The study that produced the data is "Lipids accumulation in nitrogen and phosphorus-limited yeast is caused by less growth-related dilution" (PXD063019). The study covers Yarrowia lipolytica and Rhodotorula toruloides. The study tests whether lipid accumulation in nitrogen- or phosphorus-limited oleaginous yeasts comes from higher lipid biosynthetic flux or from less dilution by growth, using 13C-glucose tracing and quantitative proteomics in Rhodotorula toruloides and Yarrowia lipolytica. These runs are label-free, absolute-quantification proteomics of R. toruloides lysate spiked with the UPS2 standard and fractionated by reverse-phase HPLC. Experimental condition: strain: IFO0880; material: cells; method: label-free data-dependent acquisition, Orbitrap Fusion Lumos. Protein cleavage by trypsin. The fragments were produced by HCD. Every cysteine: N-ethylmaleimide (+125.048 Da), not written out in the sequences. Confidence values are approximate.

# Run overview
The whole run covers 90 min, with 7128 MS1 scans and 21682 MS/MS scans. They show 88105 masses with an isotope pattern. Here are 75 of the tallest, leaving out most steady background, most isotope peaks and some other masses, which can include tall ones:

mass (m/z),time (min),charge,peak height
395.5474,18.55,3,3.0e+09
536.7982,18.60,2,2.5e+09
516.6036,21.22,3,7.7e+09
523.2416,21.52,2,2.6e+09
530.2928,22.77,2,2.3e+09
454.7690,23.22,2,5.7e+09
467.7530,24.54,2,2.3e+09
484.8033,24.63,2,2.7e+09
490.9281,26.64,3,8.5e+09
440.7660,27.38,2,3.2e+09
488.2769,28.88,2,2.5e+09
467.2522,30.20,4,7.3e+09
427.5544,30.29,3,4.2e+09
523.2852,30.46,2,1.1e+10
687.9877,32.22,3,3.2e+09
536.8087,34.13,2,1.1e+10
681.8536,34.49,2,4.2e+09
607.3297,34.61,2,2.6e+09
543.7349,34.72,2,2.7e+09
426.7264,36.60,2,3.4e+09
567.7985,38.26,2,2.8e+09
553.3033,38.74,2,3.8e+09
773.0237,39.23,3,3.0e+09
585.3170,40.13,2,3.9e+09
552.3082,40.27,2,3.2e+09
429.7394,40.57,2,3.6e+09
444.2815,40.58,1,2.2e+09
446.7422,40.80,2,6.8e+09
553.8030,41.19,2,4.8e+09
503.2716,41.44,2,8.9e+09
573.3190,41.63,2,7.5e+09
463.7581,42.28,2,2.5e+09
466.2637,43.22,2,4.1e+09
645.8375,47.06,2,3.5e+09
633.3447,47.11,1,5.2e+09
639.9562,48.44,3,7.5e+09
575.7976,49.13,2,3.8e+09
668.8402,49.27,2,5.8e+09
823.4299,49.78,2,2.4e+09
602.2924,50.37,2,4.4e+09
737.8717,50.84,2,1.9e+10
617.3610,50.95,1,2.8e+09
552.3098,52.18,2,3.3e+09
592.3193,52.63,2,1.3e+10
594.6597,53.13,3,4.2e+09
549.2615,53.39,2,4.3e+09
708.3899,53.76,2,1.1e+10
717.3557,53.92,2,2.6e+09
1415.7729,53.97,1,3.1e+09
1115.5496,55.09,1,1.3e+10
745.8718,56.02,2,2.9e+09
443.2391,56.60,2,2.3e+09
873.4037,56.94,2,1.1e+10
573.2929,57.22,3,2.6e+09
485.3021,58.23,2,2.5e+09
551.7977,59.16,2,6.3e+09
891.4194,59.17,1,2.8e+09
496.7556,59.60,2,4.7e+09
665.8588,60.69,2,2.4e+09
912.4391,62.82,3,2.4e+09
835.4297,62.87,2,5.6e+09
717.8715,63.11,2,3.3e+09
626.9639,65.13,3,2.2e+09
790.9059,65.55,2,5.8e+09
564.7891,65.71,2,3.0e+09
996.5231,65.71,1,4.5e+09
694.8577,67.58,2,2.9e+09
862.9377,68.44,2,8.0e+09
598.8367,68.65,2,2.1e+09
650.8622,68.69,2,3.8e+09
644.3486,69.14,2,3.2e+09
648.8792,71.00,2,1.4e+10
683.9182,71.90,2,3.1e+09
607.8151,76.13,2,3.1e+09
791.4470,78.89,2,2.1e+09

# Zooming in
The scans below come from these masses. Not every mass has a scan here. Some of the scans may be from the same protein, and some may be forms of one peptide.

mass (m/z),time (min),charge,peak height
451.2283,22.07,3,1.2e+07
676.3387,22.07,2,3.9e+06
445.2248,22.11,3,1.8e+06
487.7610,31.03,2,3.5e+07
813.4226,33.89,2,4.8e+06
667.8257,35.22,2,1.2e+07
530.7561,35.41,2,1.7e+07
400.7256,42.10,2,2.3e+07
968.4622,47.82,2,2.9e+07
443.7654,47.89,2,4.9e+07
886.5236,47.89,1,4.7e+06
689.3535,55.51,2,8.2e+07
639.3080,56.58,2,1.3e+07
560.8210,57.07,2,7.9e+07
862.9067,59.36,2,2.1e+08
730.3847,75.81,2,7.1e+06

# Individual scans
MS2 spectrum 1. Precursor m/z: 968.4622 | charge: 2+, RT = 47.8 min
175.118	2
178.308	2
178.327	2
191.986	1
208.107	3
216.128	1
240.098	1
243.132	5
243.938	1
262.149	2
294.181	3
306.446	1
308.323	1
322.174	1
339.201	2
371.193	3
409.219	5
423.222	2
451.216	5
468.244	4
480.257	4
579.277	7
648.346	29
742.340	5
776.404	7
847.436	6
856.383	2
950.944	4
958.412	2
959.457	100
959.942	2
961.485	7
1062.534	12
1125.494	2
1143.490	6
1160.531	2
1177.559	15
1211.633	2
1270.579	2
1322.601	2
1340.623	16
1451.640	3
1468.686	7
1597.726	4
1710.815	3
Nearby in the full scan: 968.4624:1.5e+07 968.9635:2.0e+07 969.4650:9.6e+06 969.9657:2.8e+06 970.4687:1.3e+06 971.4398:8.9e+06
First choice: QPLEQYDTNAQPAAFSR (0.99)
Assigned peaks: 175.118 (y(1)) | 262.149 (y(2)) | 409.219 (y(3)) | 480.257 (y(4)) | 648.346 (y(6)) | 776.404 (y(7)) | 847.436 (y(8)) | 961.485 (y(9)) | 1062.534 (y(10)) | 1177.559 (y(11)) | 1340.623 (y(12)) | 1468.686 (y(13)) | 1597.726 (y(14)) | 1710.815 (y(15)) | 339.201 (b(3)) | 468.244 (b(4)) | 1160.531 (b(10)) | 1322.601 (y(12)-H2O) | 208.107 (b(2)-H2O) | 322.174 (b(3)-NH3) | 451.216 (b(4)-NH3) | 579.277 (b(5)-NH3) | 742.340 (b(6)-NH3) | 856.383 (b(7)-H2O) | 958.412 (b(8)-NH3) | 1143.490 (b(10)-NH3) | 1270.579 (b(11)-H2O) | 959.457 (prec-H2O++) | 959.942 (prec-NH3++) | 243.132 (internal LE) | 371.193 (internal LEQ)

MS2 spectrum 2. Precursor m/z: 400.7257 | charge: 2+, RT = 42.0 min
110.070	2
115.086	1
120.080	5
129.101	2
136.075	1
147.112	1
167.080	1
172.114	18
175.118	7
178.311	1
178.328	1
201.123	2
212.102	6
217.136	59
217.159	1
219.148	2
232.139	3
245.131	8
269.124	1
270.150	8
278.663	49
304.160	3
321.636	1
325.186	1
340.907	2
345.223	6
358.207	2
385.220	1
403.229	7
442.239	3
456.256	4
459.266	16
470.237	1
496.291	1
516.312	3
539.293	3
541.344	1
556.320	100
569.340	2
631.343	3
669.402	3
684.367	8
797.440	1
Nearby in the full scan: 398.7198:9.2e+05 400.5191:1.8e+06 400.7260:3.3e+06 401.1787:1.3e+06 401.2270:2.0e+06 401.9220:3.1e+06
First choice: MLPNLGR (0.98)
Assigned peaks: 175.118 (y(1)) | 232.139 (y(2)) | 345.223 (y(3)) | 459.266 (y(4)) | 556.320 (y(5)) | 278.663 (y(5)++) | 669.402 (y(6)) | 245.131 (b(2)) | 442.239 (y(4)-NH3) | 539.293 (y(5)-NH3) | 270.150 (y(5)-NH3++) | 217.136 (a(2)) | 212.102 (internal PN) | 325.186 (internal LPN)

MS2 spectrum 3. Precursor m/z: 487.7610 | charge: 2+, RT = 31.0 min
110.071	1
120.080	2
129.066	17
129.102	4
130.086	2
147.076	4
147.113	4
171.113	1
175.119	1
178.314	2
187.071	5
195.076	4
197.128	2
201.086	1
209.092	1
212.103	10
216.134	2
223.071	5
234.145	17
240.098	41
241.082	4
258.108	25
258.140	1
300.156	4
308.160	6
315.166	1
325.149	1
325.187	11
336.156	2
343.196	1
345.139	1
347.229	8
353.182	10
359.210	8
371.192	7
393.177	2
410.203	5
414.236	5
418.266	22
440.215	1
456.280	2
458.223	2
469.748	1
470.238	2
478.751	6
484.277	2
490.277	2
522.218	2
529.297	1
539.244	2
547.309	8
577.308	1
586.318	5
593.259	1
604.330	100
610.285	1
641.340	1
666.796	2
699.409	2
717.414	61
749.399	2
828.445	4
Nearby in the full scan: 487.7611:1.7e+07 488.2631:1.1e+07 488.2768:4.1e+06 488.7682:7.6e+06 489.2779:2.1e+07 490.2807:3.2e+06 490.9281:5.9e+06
First choice: EQIGEALSK (0.99)
Assigned peaks: 147.113 (y(1)) | 234.145 (y(2)) | 347.229 (y(3)) | 418.266 (y(4)) | 547.309 (y(5)) | 604.330 (y(6)) | 717.414 (y(7)) | 359.210 (y(7)++) | 258.108 (b(2)) | 371.192 (b(3)) | 129.102 (y(1)-H2O) | 130.086 (y(1)-NH3) | 216.134 (y(2)-H2O) | 529.297 (y(5)-H2O) | 586.318 (y(6)-H2O) | 699.409 (y(7)-H2O) | 828.445 (y(8)-NH3) | 414.236 (y(8)-H2O++) | 240.098 (b(2)-H2O) | 241.082 (b(2)-NH3) | 353.182 (b(3)-H2O) | 410.203 (b(4)-H2O) | 539.244 (b(5)-H2O) | 610.285 (b(6)-H2O) | 343.196 (a(3)) | 478.751 (prec-H2O++) | 171.113 (internal IG) | 187.071 (internal GE) | 201.086 (internal EA) | 300.156 (internal IGE)

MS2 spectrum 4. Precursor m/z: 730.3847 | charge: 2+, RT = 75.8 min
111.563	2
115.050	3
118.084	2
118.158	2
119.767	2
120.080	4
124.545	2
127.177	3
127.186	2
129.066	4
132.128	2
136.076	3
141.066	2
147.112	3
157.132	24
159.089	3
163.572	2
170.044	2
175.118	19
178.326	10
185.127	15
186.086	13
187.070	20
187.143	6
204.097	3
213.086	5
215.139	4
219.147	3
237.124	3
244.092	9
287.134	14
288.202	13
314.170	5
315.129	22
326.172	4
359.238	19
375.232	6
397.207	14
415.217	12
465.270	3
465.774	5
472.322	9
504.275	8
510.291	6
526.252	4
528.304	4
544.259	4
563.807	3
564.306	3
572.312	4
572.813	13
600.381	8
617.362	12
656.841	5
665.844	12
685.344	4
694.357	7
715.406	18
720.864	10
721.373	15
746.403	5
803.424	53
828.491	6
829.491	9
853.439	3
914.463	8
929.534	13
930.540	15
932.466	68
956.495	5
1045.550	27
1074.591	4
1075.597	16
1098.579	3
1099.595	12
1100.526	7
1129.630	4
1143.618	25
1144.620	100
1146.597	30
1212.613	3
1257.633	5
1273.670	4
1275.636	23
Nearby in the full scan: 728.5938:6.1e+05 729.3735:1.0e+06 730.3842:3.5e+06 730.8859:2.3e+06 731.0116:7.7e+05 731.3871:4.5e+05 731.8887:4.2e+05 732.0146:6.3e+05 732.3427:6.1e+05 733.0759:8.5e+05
First choice: AIETLEGELESLR (0.99)
Assigned peaks: 175.118 (y(1)) | 288.202 (y(2)) | 375.232 (y(3)) | 504.275 (y(4)) | 617.362 (y(5)) | 746.403 (y(6)) | 803.424 (y(7)) | 932.466 (y(8)) | 1045.550 (y(9)) | 1146.597 (y(10)) | 1275.636 (y(11)) | 185.127 (b(2)) | 314.170 (b(3)) | 415.217 (b(4)) | 528.304 (b(5)) | 956.495 (b(9)) | 914.463 (y(8)-H2O) | 1257.633 (y(11)-H2O) | 397.207 (b(4)-H2O) | 510.291 (b(5)-H2O) | 157.132 (a(2)) | 721.373 (prec-H2O++) | 187.070 (internal EG) | 187.143 (internal TL-CO) | 215.139 (internal TL)

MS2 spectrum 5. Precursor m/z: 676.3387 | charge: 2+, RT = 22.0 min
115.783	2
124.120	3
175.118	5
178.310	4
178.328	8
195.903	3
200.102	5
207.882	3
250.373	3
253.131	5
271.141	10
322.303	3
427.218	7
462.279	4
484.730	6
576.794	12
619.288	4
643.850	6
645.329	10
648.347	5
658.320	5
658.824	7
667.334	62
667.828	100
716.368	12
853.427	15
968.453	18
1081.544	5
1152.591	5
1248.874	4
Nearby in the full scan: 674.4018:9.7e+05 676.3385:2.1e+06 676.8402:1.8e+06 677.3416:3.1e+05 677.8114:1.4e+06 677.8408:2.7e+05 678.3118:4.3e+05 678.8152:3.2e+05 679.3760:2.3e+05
First choice: QAAIDHAAQAAER (0.99)
Assigned peaks: 175.118 (y(1)) | 645.329 (y(6)) | 716.368 (y(7)) | 853.427 (y(8)) | 427.218 (y(8)++) | 968.453 (y(9)) | 484.730 (y(9)++) | 1081.544 (y(10)) | 1152.591 (y(11)) | 576.794 (y(11)++) | 200.102 (b(2)) | 271.141 (b(3)) | 253.131 (b(3)-H2O) | 619.288 (b(6)-NH3) | 667.334 (prec-H2O++) | 667.828 (prec-NH3++)

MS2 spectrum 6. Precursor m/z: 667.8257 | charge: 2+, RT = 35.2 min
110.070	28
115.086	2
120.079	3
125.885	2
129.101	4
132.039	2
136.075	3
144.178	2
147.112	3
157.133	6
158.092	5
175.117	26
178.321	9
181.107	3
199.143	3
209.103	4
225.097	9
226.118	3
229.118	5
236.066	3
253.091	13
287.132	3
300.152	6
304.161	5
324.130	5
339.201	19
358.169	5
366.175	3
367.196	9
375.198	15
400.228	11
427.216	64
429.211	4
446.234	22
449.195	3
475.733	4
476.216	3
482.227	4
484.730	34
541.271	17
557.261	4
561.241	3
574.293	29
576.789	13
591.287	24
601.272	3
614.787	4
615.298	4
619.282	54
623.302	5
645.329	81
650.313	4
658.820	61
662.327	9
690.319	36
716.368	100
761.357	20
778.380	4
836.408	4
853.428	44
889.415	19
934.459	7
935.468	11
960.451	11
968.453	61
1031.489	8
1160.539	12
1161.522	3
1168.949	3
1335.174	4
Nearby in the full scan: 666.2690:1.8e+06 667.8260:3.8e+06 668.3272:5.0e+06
Against scan 5, this peptide measures about 17.03 Da lighter. The peaks in common include that scan's y(1), y(6), y(7), y(8), y(8)++, y(9), y(9)++ and y(11)++.
First choice: (pyro)-QAAIDHAAQAAER (0.99)
Assigned peaks: 175.117 (y(1)) | 304.161 (y(2)) | 375.198 (y(3)) | 446.234 (y(4)) | 574.293 (y(5)) | 645.329 (y(6)) | 716.368 (y(7)) | 853.428 (y(8)) | 427.216 (y(8)++) | 968.453 (y(9)) | 484.730 (y(9)++) | 541.271 (y(10)++) | 576.789 (y(11)++) | 367.196 (b(4)) | 482.227 (b(5)) | 619.282 (b(6)) | 690.319 (b(7)) | 761.357 (b(8)) | 889.415 (b(9)) | 960.451 (b(10)) | 1031.489 (b(11)) | 1160.539 (b(12)) | 158.092 (y(1)-NH3) | 287.132 (y(2)-NH3) | 358.169 (y(3)-NH3) | 429.211 (y(4)-NH3) | 557.261 (y(5)-NH3) | 476.216 (y(9)-NH3++) | 601.272 (b(6)-H2O) | 226.118 (a(3)) | 339.201 (a(4)) | 591.287 (a(6)) | 662.327 (a(7)) | 658.820 (prec-H2O++) | 181.107 (internal HA-CO) | 209.103 (internal HA) | 225.097 (internal DH-CO) | 229.118 (internal ID) | 253.091 (internal DH) | 324.130 (internal DHA) | 366.175 (internal IDH) | 110.070 (immonium H)

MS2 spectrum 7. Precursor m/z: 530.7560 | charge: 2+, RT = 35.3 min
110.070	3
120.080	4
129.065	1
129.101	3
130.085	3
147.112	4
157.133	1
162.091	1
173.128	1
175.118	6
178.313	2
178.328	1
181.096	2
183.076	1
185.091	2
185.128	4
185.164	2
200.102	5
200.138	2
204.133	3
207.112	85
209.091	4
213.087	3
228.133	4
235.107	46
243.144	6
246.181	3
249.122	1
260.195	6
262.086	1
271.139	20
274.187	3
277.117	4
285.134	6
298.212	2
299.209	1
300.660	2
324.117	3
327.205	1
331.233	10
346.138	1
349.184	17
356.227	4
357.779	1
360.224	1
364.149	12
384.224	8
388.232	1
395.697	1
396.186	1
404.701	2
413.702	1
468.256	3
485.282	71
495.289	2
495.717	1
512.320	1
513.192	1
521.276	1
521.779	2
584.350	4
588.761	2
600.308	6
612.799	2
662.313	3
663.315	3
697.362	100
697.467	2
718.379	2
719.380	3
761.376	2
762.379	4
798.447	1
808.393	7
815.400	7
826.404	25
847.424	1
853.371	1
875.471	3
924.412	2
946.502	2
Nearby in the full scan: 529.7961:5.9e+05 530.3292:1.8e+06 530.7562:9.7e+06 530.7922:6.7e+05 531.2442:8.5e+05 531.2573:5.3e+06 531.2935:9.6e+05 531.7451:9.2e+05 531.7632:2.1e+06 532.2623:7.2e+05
First choice: SFEPDPNVR (0.99)
Assigned peaks: 175.118 (y(1)) | 274.187 (y(2)) | 388.232 (y(3)) | 485.282 (y(4)) | 243.144 (y(4)++) | 600.308 (y(5)) | 300.660 (y(5)++) | 697.362 (y(6)) | 349.184 (y(6)++) | 826.404 (y(7)) | 413.702 (y(7)++) | 235.107 (b(2)) | 364.149 (b(3)) | 468.256 (y(4)-NH3) | 808.393 (y(7)-H2O) | 404.701 (y(7)-H2O++) | 346.138 (b(3)-H2O) | 207.112 (a(2)) | 185.091 (internal PD-CO) | 213.087 (internal PD) | 249.122 (internal FE-CO) | 277.117 (internal FE) | 120.080 (immonium F)

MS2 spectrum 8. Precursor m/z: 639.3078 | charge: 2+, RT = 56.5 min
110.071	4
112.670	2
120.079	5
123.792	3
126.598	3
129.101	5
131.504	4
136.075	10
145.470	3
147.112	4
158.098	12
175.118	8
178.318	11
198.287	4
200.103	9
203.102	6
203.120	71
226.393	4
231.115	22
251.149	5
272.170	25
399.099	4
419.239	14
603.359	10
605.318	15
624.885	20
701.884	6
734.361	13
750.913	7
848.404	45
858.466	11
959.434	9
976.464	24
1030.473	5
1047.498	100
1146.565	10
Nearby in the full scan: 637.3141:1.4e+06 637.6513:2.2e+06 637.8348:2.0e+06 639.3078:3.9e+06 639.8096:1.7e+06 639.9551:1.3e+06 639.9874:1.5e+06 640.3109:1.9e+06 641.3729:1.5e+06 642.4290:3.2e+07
First choice: MVAQNEWFPR (0.99)
Assigned peaks: 175.118 (y(1)) | 272.170 (y(2)) | 419.239 (y(3)) | 605.318 (y(4)) | 734.361 (y(5)) | 848.404 (y(6)) | 976.464 (y(7)) | 1047.498 (y(8)) | 1146.565 (y(9)) | 231.115 (b(2)) | 959.434 (y(7)-NH3) | 1030.473 (y(8)-NH3) | 203.120 (a(2)) | 200.103 (internal AQ) | 120.079 (immonium F)

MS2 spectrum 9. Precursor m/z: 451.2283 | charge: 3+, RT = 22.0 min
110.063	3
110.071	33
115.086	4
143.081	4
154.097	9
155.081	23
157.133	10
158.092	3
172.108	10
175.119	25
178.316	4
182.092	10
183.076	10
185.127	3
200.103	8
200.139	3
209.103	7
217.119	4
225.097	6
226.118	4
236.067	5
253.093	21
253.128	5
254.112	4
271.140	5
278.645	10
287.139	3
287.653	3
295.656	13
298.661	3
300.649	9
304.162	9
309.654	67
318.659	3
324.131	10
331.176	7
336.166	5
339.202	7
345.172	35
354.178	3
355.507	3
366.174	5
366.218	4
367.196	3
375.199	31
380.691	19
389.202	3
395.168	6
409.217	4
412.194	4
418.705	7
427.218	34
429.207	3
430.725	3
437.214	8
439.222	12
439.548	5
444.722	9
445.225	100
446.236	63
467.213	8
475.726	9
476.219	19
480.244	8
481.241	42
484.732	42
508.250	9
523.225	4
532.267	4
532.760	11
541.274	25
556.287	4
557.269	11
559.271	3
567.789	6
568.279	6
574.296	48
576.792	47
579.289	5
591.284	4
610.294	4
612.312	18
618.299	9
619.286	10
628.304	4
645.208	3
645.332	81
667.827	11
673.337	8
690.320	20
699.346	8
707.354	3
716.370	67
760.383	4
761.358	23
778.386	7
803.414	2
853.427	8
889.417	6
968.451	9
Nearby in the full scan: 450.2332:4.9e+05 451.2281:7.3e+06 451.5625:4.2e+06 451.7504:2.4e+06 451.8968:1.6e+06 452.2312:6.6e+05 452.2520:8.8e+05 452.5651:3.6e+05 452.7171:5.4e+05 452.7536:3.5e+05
The same neutral mass as scan 5, at another charge and at about the same time. Recurring here: scan 5's y(1), y(6), y(7), y(8), y(8)++, y(9), y(9)++ and y(11)++.
First choice: QAAIDHAAQAAER (0.99)
Assigned peaks: 175.119 (y(1)) | 304.162 (y(2)) | 375.199 (y(3)) | 446.236 (y(4)) | 574.296 (y(5)) | 287.653 (y(5)++) | 645.332 (y(6)) | 716.370 (y(7)) | 853.427 (y(8)) | 427.218 (y(8)++) | 968.451 (y(9)) | 484.732 (y(9)++) | 541.274 (y(10)++) | 576.792 (y(11)++) | 612.312 (y(12)++) | 200.103 (b(2)) | 271.140 (b(3)) | 318.659 (b(6)++) | 707.354 (b(7)) | 354.178 (b(7)++) | 778.386 (b(8)) | 158.092 (y(1)-NH3) | 287.139 (y(2)-NH3) | 429.207 (y(4)-NH3) | 556.287 (y(5)-H2O) | 557.269 (y(5)-NH3) | 278.645 (y(5)-H2O++) | 628.304 (y(6)-NH3) | 699.346 (y(7)-NH3) | 418.705 (y(8)-NH3++) | 475.726 (y(9)-H2O++) | 476.219 (y(9)-NH3++) | 532.267 (y(10)-H2O++) | 532.760 (y(10)-NH3++) | 567.789 (y(11)-H2O++) | 568.279 (y(11)-NH3++) | 182.092 (b(2)-H2O) | 183.076 (b(2)-NH3) | 253.128 (b(3)-H2O) | 254.112 (b(3)-NH3) | 366.218 (b(4)-H2O) | 367.196 (b(4)-NH3) | 481.241 (b(5)-H2O) | 618.299 (b(6)-H2O) | 619.286 (b(6)-NH3) | 309.654 (b(6)-H2O++) | 690.320 (b(7)-NH3) | 345.172 (b(7)-H2O++) | 761.358 (b(8)-NH3) | 380.691 (b(8)-H2O++) | 889.417 (b(9)-NH3) | 444.722 (b(9)-H2O++) | 172.108 (a(2)) | 445.225 (prec-H2O+++) | 115.086 (internal AA-CO) | 143.081 (internal AA) | 157.133 (internal AI-CO) | 185.127 (internal AI) | 209.103 (internal HA) | 225.097 (internal DH-CO) | 253.093 (internal DH) | 324.131 (internal DHA) | 395.168 (internal DHAA) | 437.214 (internal AIDH) | 110.071 (immonium H)

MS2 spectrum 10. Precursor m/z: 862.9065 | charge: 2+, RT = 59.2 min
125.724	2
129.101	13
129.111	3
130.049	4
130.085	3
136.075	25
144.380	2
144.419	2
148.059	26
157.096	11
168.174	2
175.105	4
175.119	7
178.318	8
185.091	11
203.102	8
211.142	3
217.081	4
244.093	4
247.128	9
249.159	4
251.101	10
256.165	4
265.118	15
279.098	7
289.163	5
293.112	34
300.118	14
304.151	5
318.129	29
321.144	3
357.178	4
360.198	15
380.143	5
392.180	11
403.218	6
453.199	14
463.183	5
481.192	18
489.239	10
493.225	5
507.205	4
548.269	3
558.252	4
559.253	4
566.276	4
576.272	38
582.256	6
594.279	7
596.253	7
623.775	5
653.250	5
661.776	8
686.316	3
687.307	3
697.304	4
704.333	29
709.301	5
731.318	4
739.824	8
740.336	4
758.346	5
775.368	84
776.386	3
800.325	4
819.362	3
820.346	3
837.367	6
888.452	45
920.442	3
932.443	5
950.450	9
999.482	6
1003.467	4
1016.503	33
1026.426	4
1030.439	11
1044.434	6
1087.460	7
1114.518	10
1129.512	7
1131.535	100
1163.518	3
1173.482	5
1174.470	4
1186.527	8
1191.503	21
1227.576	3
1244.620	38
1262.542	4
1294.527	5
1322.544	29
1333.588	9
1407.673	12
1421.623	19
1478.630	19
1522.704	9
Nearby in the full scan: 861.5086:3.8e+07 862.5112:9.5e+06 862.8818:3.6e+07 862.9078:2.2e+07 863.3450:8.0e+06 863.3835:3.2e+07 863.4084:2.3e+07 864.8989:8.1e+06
First choice: TTDYLDQLAQSEANR (0.99)
Assigned peaks: 175.119 (y(1)) | 289.163 (y(2)) | 360.198 (y(3)) | 489.239 (y(4)) | 576.272 (y(5)) | 704.333 (y(6)) | 775.368 (y(7)) | 888.452 (y(8)) | 1016.503 (y(9)) | 1131.535 (y(10)) | 566.276 (y(10)++) | 1244.620 (y(11)) | 1407.673 (y(12)) | 1522.704 (y(13)) | 203.102 (b(2)) | 318.129 (b(3)) | 481.192 (b(4)) | 594.279 (b(5)) | 709.301 (b(6)) | 837.367 (b(7)) | 950.450 (b(8)) | 559.253 (y(5)-NH3) | 686.316 (y(6)-H2O) | 687.307 (y(6)-NH3) | 758.346 (y(7)-NH3) | 999.482 (y(9)-NH3) | 1114.518 (y(10)-NH3) | 1227.576 (y(11)-NH3) | 185.091 (b(2)-H2O) | 300.118 (b(3)-H2O) | 463.183 (b(4)-H2O) | 819.362 (b(7)-H2O) | 820.346 (b(7)-NH3) | 932.443 (b(8)-H2O) | 1003.467 (b(9)-H2O) | 175.105 (a(2)) | 453.199 (a(4)) | 217.081 (internal TD) | 244.093 (internal DQ) | 251.101 (internal DY-CO) | 279.098 (internal DY) | 357.178 (internal LDQ) | 380.143 (internal TDY) | 392.180 (internal DYL) | 493.225 (internal TDYL) | 507.205 (internal DYLD) | 136.075 (immonium Y)

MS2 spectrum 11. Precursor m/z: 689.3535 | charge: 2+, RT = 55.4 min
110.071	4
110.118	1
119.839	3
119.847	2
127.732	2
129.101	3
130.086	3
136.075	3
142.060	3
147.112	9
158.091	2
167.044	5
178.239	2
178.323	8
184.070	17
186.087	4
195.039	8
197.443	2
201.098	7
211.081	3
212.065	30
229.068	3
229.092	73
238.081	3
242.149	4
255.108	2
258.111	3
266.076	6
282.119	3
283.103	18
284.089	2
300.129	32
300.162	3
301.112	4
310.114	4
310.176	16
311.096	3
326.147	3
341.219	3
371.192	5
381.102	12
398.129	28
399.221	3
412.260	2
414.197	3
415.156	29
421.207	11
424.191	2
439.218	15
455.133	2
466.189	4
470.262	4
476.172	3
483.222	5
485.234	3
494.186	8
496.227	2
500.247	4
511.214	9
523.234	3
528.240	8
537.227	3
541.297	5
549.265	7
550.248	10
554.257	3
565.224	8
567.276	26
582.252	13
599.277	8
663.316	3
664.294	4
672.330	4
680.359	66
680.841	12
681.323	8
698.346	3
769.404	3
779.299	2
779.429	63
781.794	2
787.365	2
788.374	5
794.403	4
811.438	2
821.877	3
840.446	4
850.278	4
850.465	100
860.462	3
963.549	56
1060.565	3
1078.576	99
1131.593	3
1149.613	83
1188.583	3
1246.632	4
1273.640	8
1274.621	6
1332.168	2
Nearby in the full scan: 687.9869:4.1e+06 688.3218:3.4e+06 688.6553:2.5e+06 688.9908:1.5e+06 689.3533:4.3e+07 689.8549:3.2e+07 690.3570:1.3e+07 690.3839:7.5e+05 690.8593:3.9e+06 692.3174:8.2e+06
First choice: NNADLAVLQEYK (0.99)
Assigned peaks: 147.112 (y(1)) | 310.176 (y(2)) | 439.218 (y(3)) | 567.276 (y(4)) | 680.359 (y(5)) | 779.429 (y(6)) | 850.465 (y(7)) | 963.549 (y(8)) | 1078.576 (y(9)) | 1149.613 (y(10)) | 229.092 (b(2)) | 300.129 (b(3)) | 415.156 (b(4)) | 528.240 (b(5)) | 599.277 (b(6)) | 698.346 (b(7)) | 129.101 (y(1)-H2O) | 130.086 (y(1)-NH3) | 421.207 (y(3)-H2O) | 549.265 (y(4)-H2O) | 550.248 (y(4)-NH3) | 1060.565 (y(9)-H2O) | 1131.593 (y(10)-H2O) | 1246.632 (y(11)-NH3) | 211.081 (b(2)-H2O) | 212.065 (b(2)-NH3) | 282.119 (b(3)-H2O) | 283.103 (b(3)-NH3) | 398.129 (b(4)-NH3) | 511.214 (b(5)-NH3) | 582.252 (b(6)-NH3) | 681.323 (b(7)-NH3) | 794.403 (b(8)-NH3) | 201.098 (a(2)) | 500.247 (a(5)) | 680.841 (prec-NH3++) | 158.091 (internal NA-CO) | 186.087 (internal NA) | 242.149 (internal LQ) | 301.112 (internal NAD) | 341.219 (internal VLQ) | 371.192 (internal LQE) | 399.221 (internal DLAV) | 414.197 (internal NADL) | 470.262 (internal VLQE) | 136.075 (immonium Y)

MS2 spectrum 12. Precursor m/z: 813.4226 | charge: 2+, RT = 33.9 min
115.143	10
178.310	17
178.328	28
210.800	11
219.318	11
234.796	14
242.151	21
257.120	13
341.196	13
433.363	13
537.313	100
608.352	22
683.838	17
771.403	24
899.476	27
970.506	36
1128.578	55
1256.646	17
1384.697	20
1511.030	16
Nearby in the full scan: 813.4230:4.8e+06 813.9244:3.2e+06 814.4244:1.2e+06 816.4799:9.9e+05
First choice: LQQQGTAQYAPPAPR (0.99)
Assigned peaks: 537.313 (y(5)) | 608.352 (y(6)) | 771.403 (y(7)) | 899.476 (y(8)) | 970.506 (y(9)) | 1128.578 (y(11)) | 1256.646 (y(12)) | 1384.697 (y(13)) | 242.151 (b(2)) | 683.838 (y(13)-H2O++)

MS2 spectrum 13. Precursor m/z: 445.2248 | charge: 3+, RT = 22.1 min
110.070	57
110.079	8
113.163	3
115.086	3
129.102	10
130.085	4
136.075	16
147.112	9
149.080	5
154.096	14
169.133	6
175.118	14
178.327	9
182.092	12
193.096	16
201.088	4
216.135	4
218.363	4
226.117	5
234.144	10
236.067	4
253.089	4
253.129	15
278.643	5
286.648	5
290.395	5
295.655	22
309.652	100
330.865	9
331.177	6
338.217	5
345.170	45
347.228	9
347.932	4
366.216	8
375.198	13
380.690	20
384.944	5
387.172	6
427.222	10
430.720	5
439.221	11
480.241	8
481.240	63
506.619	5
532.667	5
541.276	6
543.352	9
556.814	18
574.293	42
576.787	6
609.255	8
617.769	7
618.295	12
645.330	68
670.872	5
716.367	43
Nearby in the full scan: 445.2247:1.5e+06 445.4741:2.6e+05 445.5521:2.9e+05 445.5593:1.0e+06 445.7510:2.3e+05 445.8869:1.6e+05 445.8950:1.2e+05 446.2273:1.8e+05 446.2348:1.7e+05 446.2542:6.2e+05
First choice: no confident match

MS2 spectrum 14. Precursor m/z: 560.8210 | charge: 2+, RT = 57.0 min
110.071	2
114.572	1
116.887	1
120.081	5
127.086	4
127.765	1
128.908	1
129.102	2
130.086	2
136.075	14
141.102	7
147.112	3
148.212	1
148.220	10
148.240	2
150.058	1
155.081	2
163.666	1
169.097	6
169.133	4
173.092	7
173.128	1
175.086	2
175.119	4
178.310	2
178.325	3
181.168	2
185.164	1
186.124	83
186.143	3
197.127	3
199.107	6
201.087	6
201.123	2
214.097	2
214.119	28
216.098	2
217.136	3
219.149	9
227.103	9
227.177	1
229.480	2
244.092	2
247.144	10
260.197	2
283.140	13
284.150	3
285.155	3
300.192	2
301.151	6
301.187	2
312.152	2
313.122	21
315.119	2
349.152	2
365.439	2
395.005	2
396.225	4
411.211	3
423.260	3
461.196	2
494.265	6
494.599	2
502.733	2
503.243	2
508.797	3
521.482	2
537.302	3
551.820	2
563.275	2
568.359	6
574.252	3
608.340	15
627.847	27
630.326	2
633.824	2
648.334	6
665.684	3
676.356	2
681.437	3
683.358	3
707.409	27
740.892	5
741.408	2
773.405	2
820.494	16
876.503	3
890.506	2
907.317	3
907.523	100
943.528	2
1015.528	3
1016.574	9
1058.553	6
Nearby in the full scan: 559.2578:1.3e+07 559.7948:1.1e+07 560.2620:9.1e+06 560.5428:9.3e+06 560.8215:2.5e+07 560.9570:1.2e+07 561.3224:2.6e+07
First choice: NVSIVANYIK (0.99)
Assigned peaks: 147.112 (y(1)) | 260.197 (y(2)) | 423.260 (y(3)) | 537.302 (y(4)) | 608.340 (y(5)) | 707.409 (y(6)) | 820.494 (y(7)) | 907.523 (y(8)) | 214.119 (b(2)) | 301.151 (b(3)) | 129.102 (y(1)-H2O) | 130.086 (y(1)-NH3) | 890.506 (y(8)-NH3) | 283.140 (b(3)-H2O) | 396.225 (b(4)-H2O) | 186.124 (a(2)) | 551.820 (prec-H2O++) | 173.128 (internal SI-CO) | 201.123 (internal SI) | 285.155 (internal VAN) | 300.192 (internal VSI) | 349.152 (internal ANY) | 136.075 (immonium Y)

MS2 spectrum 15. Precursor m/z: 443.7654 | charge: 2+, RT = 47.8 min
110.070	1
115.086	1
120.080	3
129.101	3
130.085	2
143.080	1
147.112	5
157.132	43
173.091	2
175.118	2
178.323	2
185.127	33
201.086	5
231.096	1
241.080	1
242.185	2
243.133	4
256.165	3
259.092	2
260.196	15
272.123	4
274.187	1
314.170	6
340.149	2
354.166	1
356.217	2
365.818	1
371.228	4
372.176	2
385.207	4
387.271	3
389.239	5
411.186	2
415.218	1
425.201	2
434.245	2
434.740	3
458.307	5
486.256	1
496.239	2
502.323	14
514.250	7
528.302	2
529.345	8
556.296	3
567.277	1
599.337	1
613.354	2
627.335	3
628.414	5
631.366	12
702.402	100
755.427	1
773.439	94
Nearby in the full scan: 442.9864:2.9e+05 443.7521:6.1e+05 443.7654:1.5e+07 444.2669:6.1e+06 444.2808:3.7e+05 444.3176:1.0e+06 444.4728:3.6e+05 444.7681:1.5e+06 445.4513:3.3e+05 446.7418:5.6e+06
First choice: IAAELELK (0.99)
Assigned peaks: 147.112 (y(1)) | 260.196 (y(2)) | 389.239 (y(3)) | 502.323 (y(4)) | 631.366 (y(5)) | 702.402 (y(6)) | 773.439 (y(7)) | 185.127 (b(2)) | 256.165 (b(3)) | 385.207 (b(4)) | 627.335 (b(6)) | 129.101 (y(1)-H2O) | 130.085 (y(1)-NH3) | 242.185 (y(2)-H2O) | 371.228 (y(3)-H2O) | 613.354 (y(5)-H2O) | 755.427 (y(7)-H2O) | 157.132 (a(2)) | 599.337 (a(6)) | 115.086 (internal AA-CO) | 143.080 (internal AA) | 173.091 (internal AE-CO) | 201.086 (internal AE) | 243.133 (internal EL) | 272.123 (internal AAE) | 314.170 (internal AEL) | 354.166 (internal ELE-H2O) | 356.217 (internal LEL) | 372.176 (internal ELE)

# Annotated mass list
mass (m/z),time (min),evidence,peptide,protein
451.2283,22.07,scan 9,QAAIDHAAQAAER,Structural maintenance of chromosomes protein 4 (A0A0K3CPZ1)
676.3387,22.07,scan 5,QAAIDHAAQAAER,Structural maintenance of chromosomes protein 4 (A0A0K3CPZ1)
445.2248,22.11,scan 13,not assigned,-
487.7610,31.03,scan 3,EQIGEALSK,a variant or close relative of RHTO0S03e05864g1_1 (A0A061AM36)
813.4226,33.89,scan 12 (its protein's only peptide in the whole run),LQQQGTAQYAPPAPR,BY PROTMAP: gi|342319681|gb|EGU11628.1| Proteophosphoglycan 5 [Rhodotorula glutinis ATCC 204091] (A0A0K3CG66) (rests on one peptide)
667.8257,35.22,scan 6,(pyro)-QAAIDHAAQAAER,Structural maintenance of chromosomes protein 4 (A0A0K3CPZ1)
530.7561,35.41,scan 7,SFEPDPNVR,RHTO0S03e05864g1_1 (A0A061AM36)
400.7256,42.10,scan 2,MLPNLGR,RHTO0S03e05864g1_1 (A0A061AM36)
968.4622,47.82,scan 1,QPLEQYDTNAQPAAFSR,Structural maintenance of chromosomes protein 4 (A0A0K3CPZ1)
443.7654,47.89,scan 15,IAAELELK,RHTO0S03e05864g1_1 (A0A061AM36)
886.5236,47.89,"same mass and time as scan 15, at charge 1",IAAELELK,RHTO0S03e05864g1_1 (A0A061AM36)
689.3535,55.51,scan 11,NNADLAVLQEYK,Structural maintenance of chromosomes protein 4 (A0A0K3CPZ1)
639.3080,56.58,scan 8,MVAQNEWFPR,RHTO0S03e05864g1_1 (A0A061AM36)
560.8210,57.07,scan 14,NVSIVANYIK,Structural maintenance of chromosomes protein 4 (A0A0K3CPZ1)
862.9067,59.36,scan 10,TTDYLDQLAQSEANR,RHTO0S03e05864g1_1 (A0A061AM36)
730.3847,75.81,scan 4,AIETLEGELESLR,Structural maintenance of chromosomes protein 4 (A0A0K3CPZ1)

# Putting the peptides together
- Scans 1, 4, 5, 6, 9, 11 and 14: 5 peptides of Structural maintenance of chromosomes protein 4 (FGENESH: predicted gene_9.458, A0A0K3CPZ1). These scans cover residues 7-23, 383-395, 1248-1260, 1486-1497 and 1629-1638 of its 1719 residues.
- Scans 2, 3, 7, 8, 10 and 15: 6 peptides of RHTO0S03e05864g1_1 (RHTO0S_03e05864g, A0A061AM36) or of its close relatives.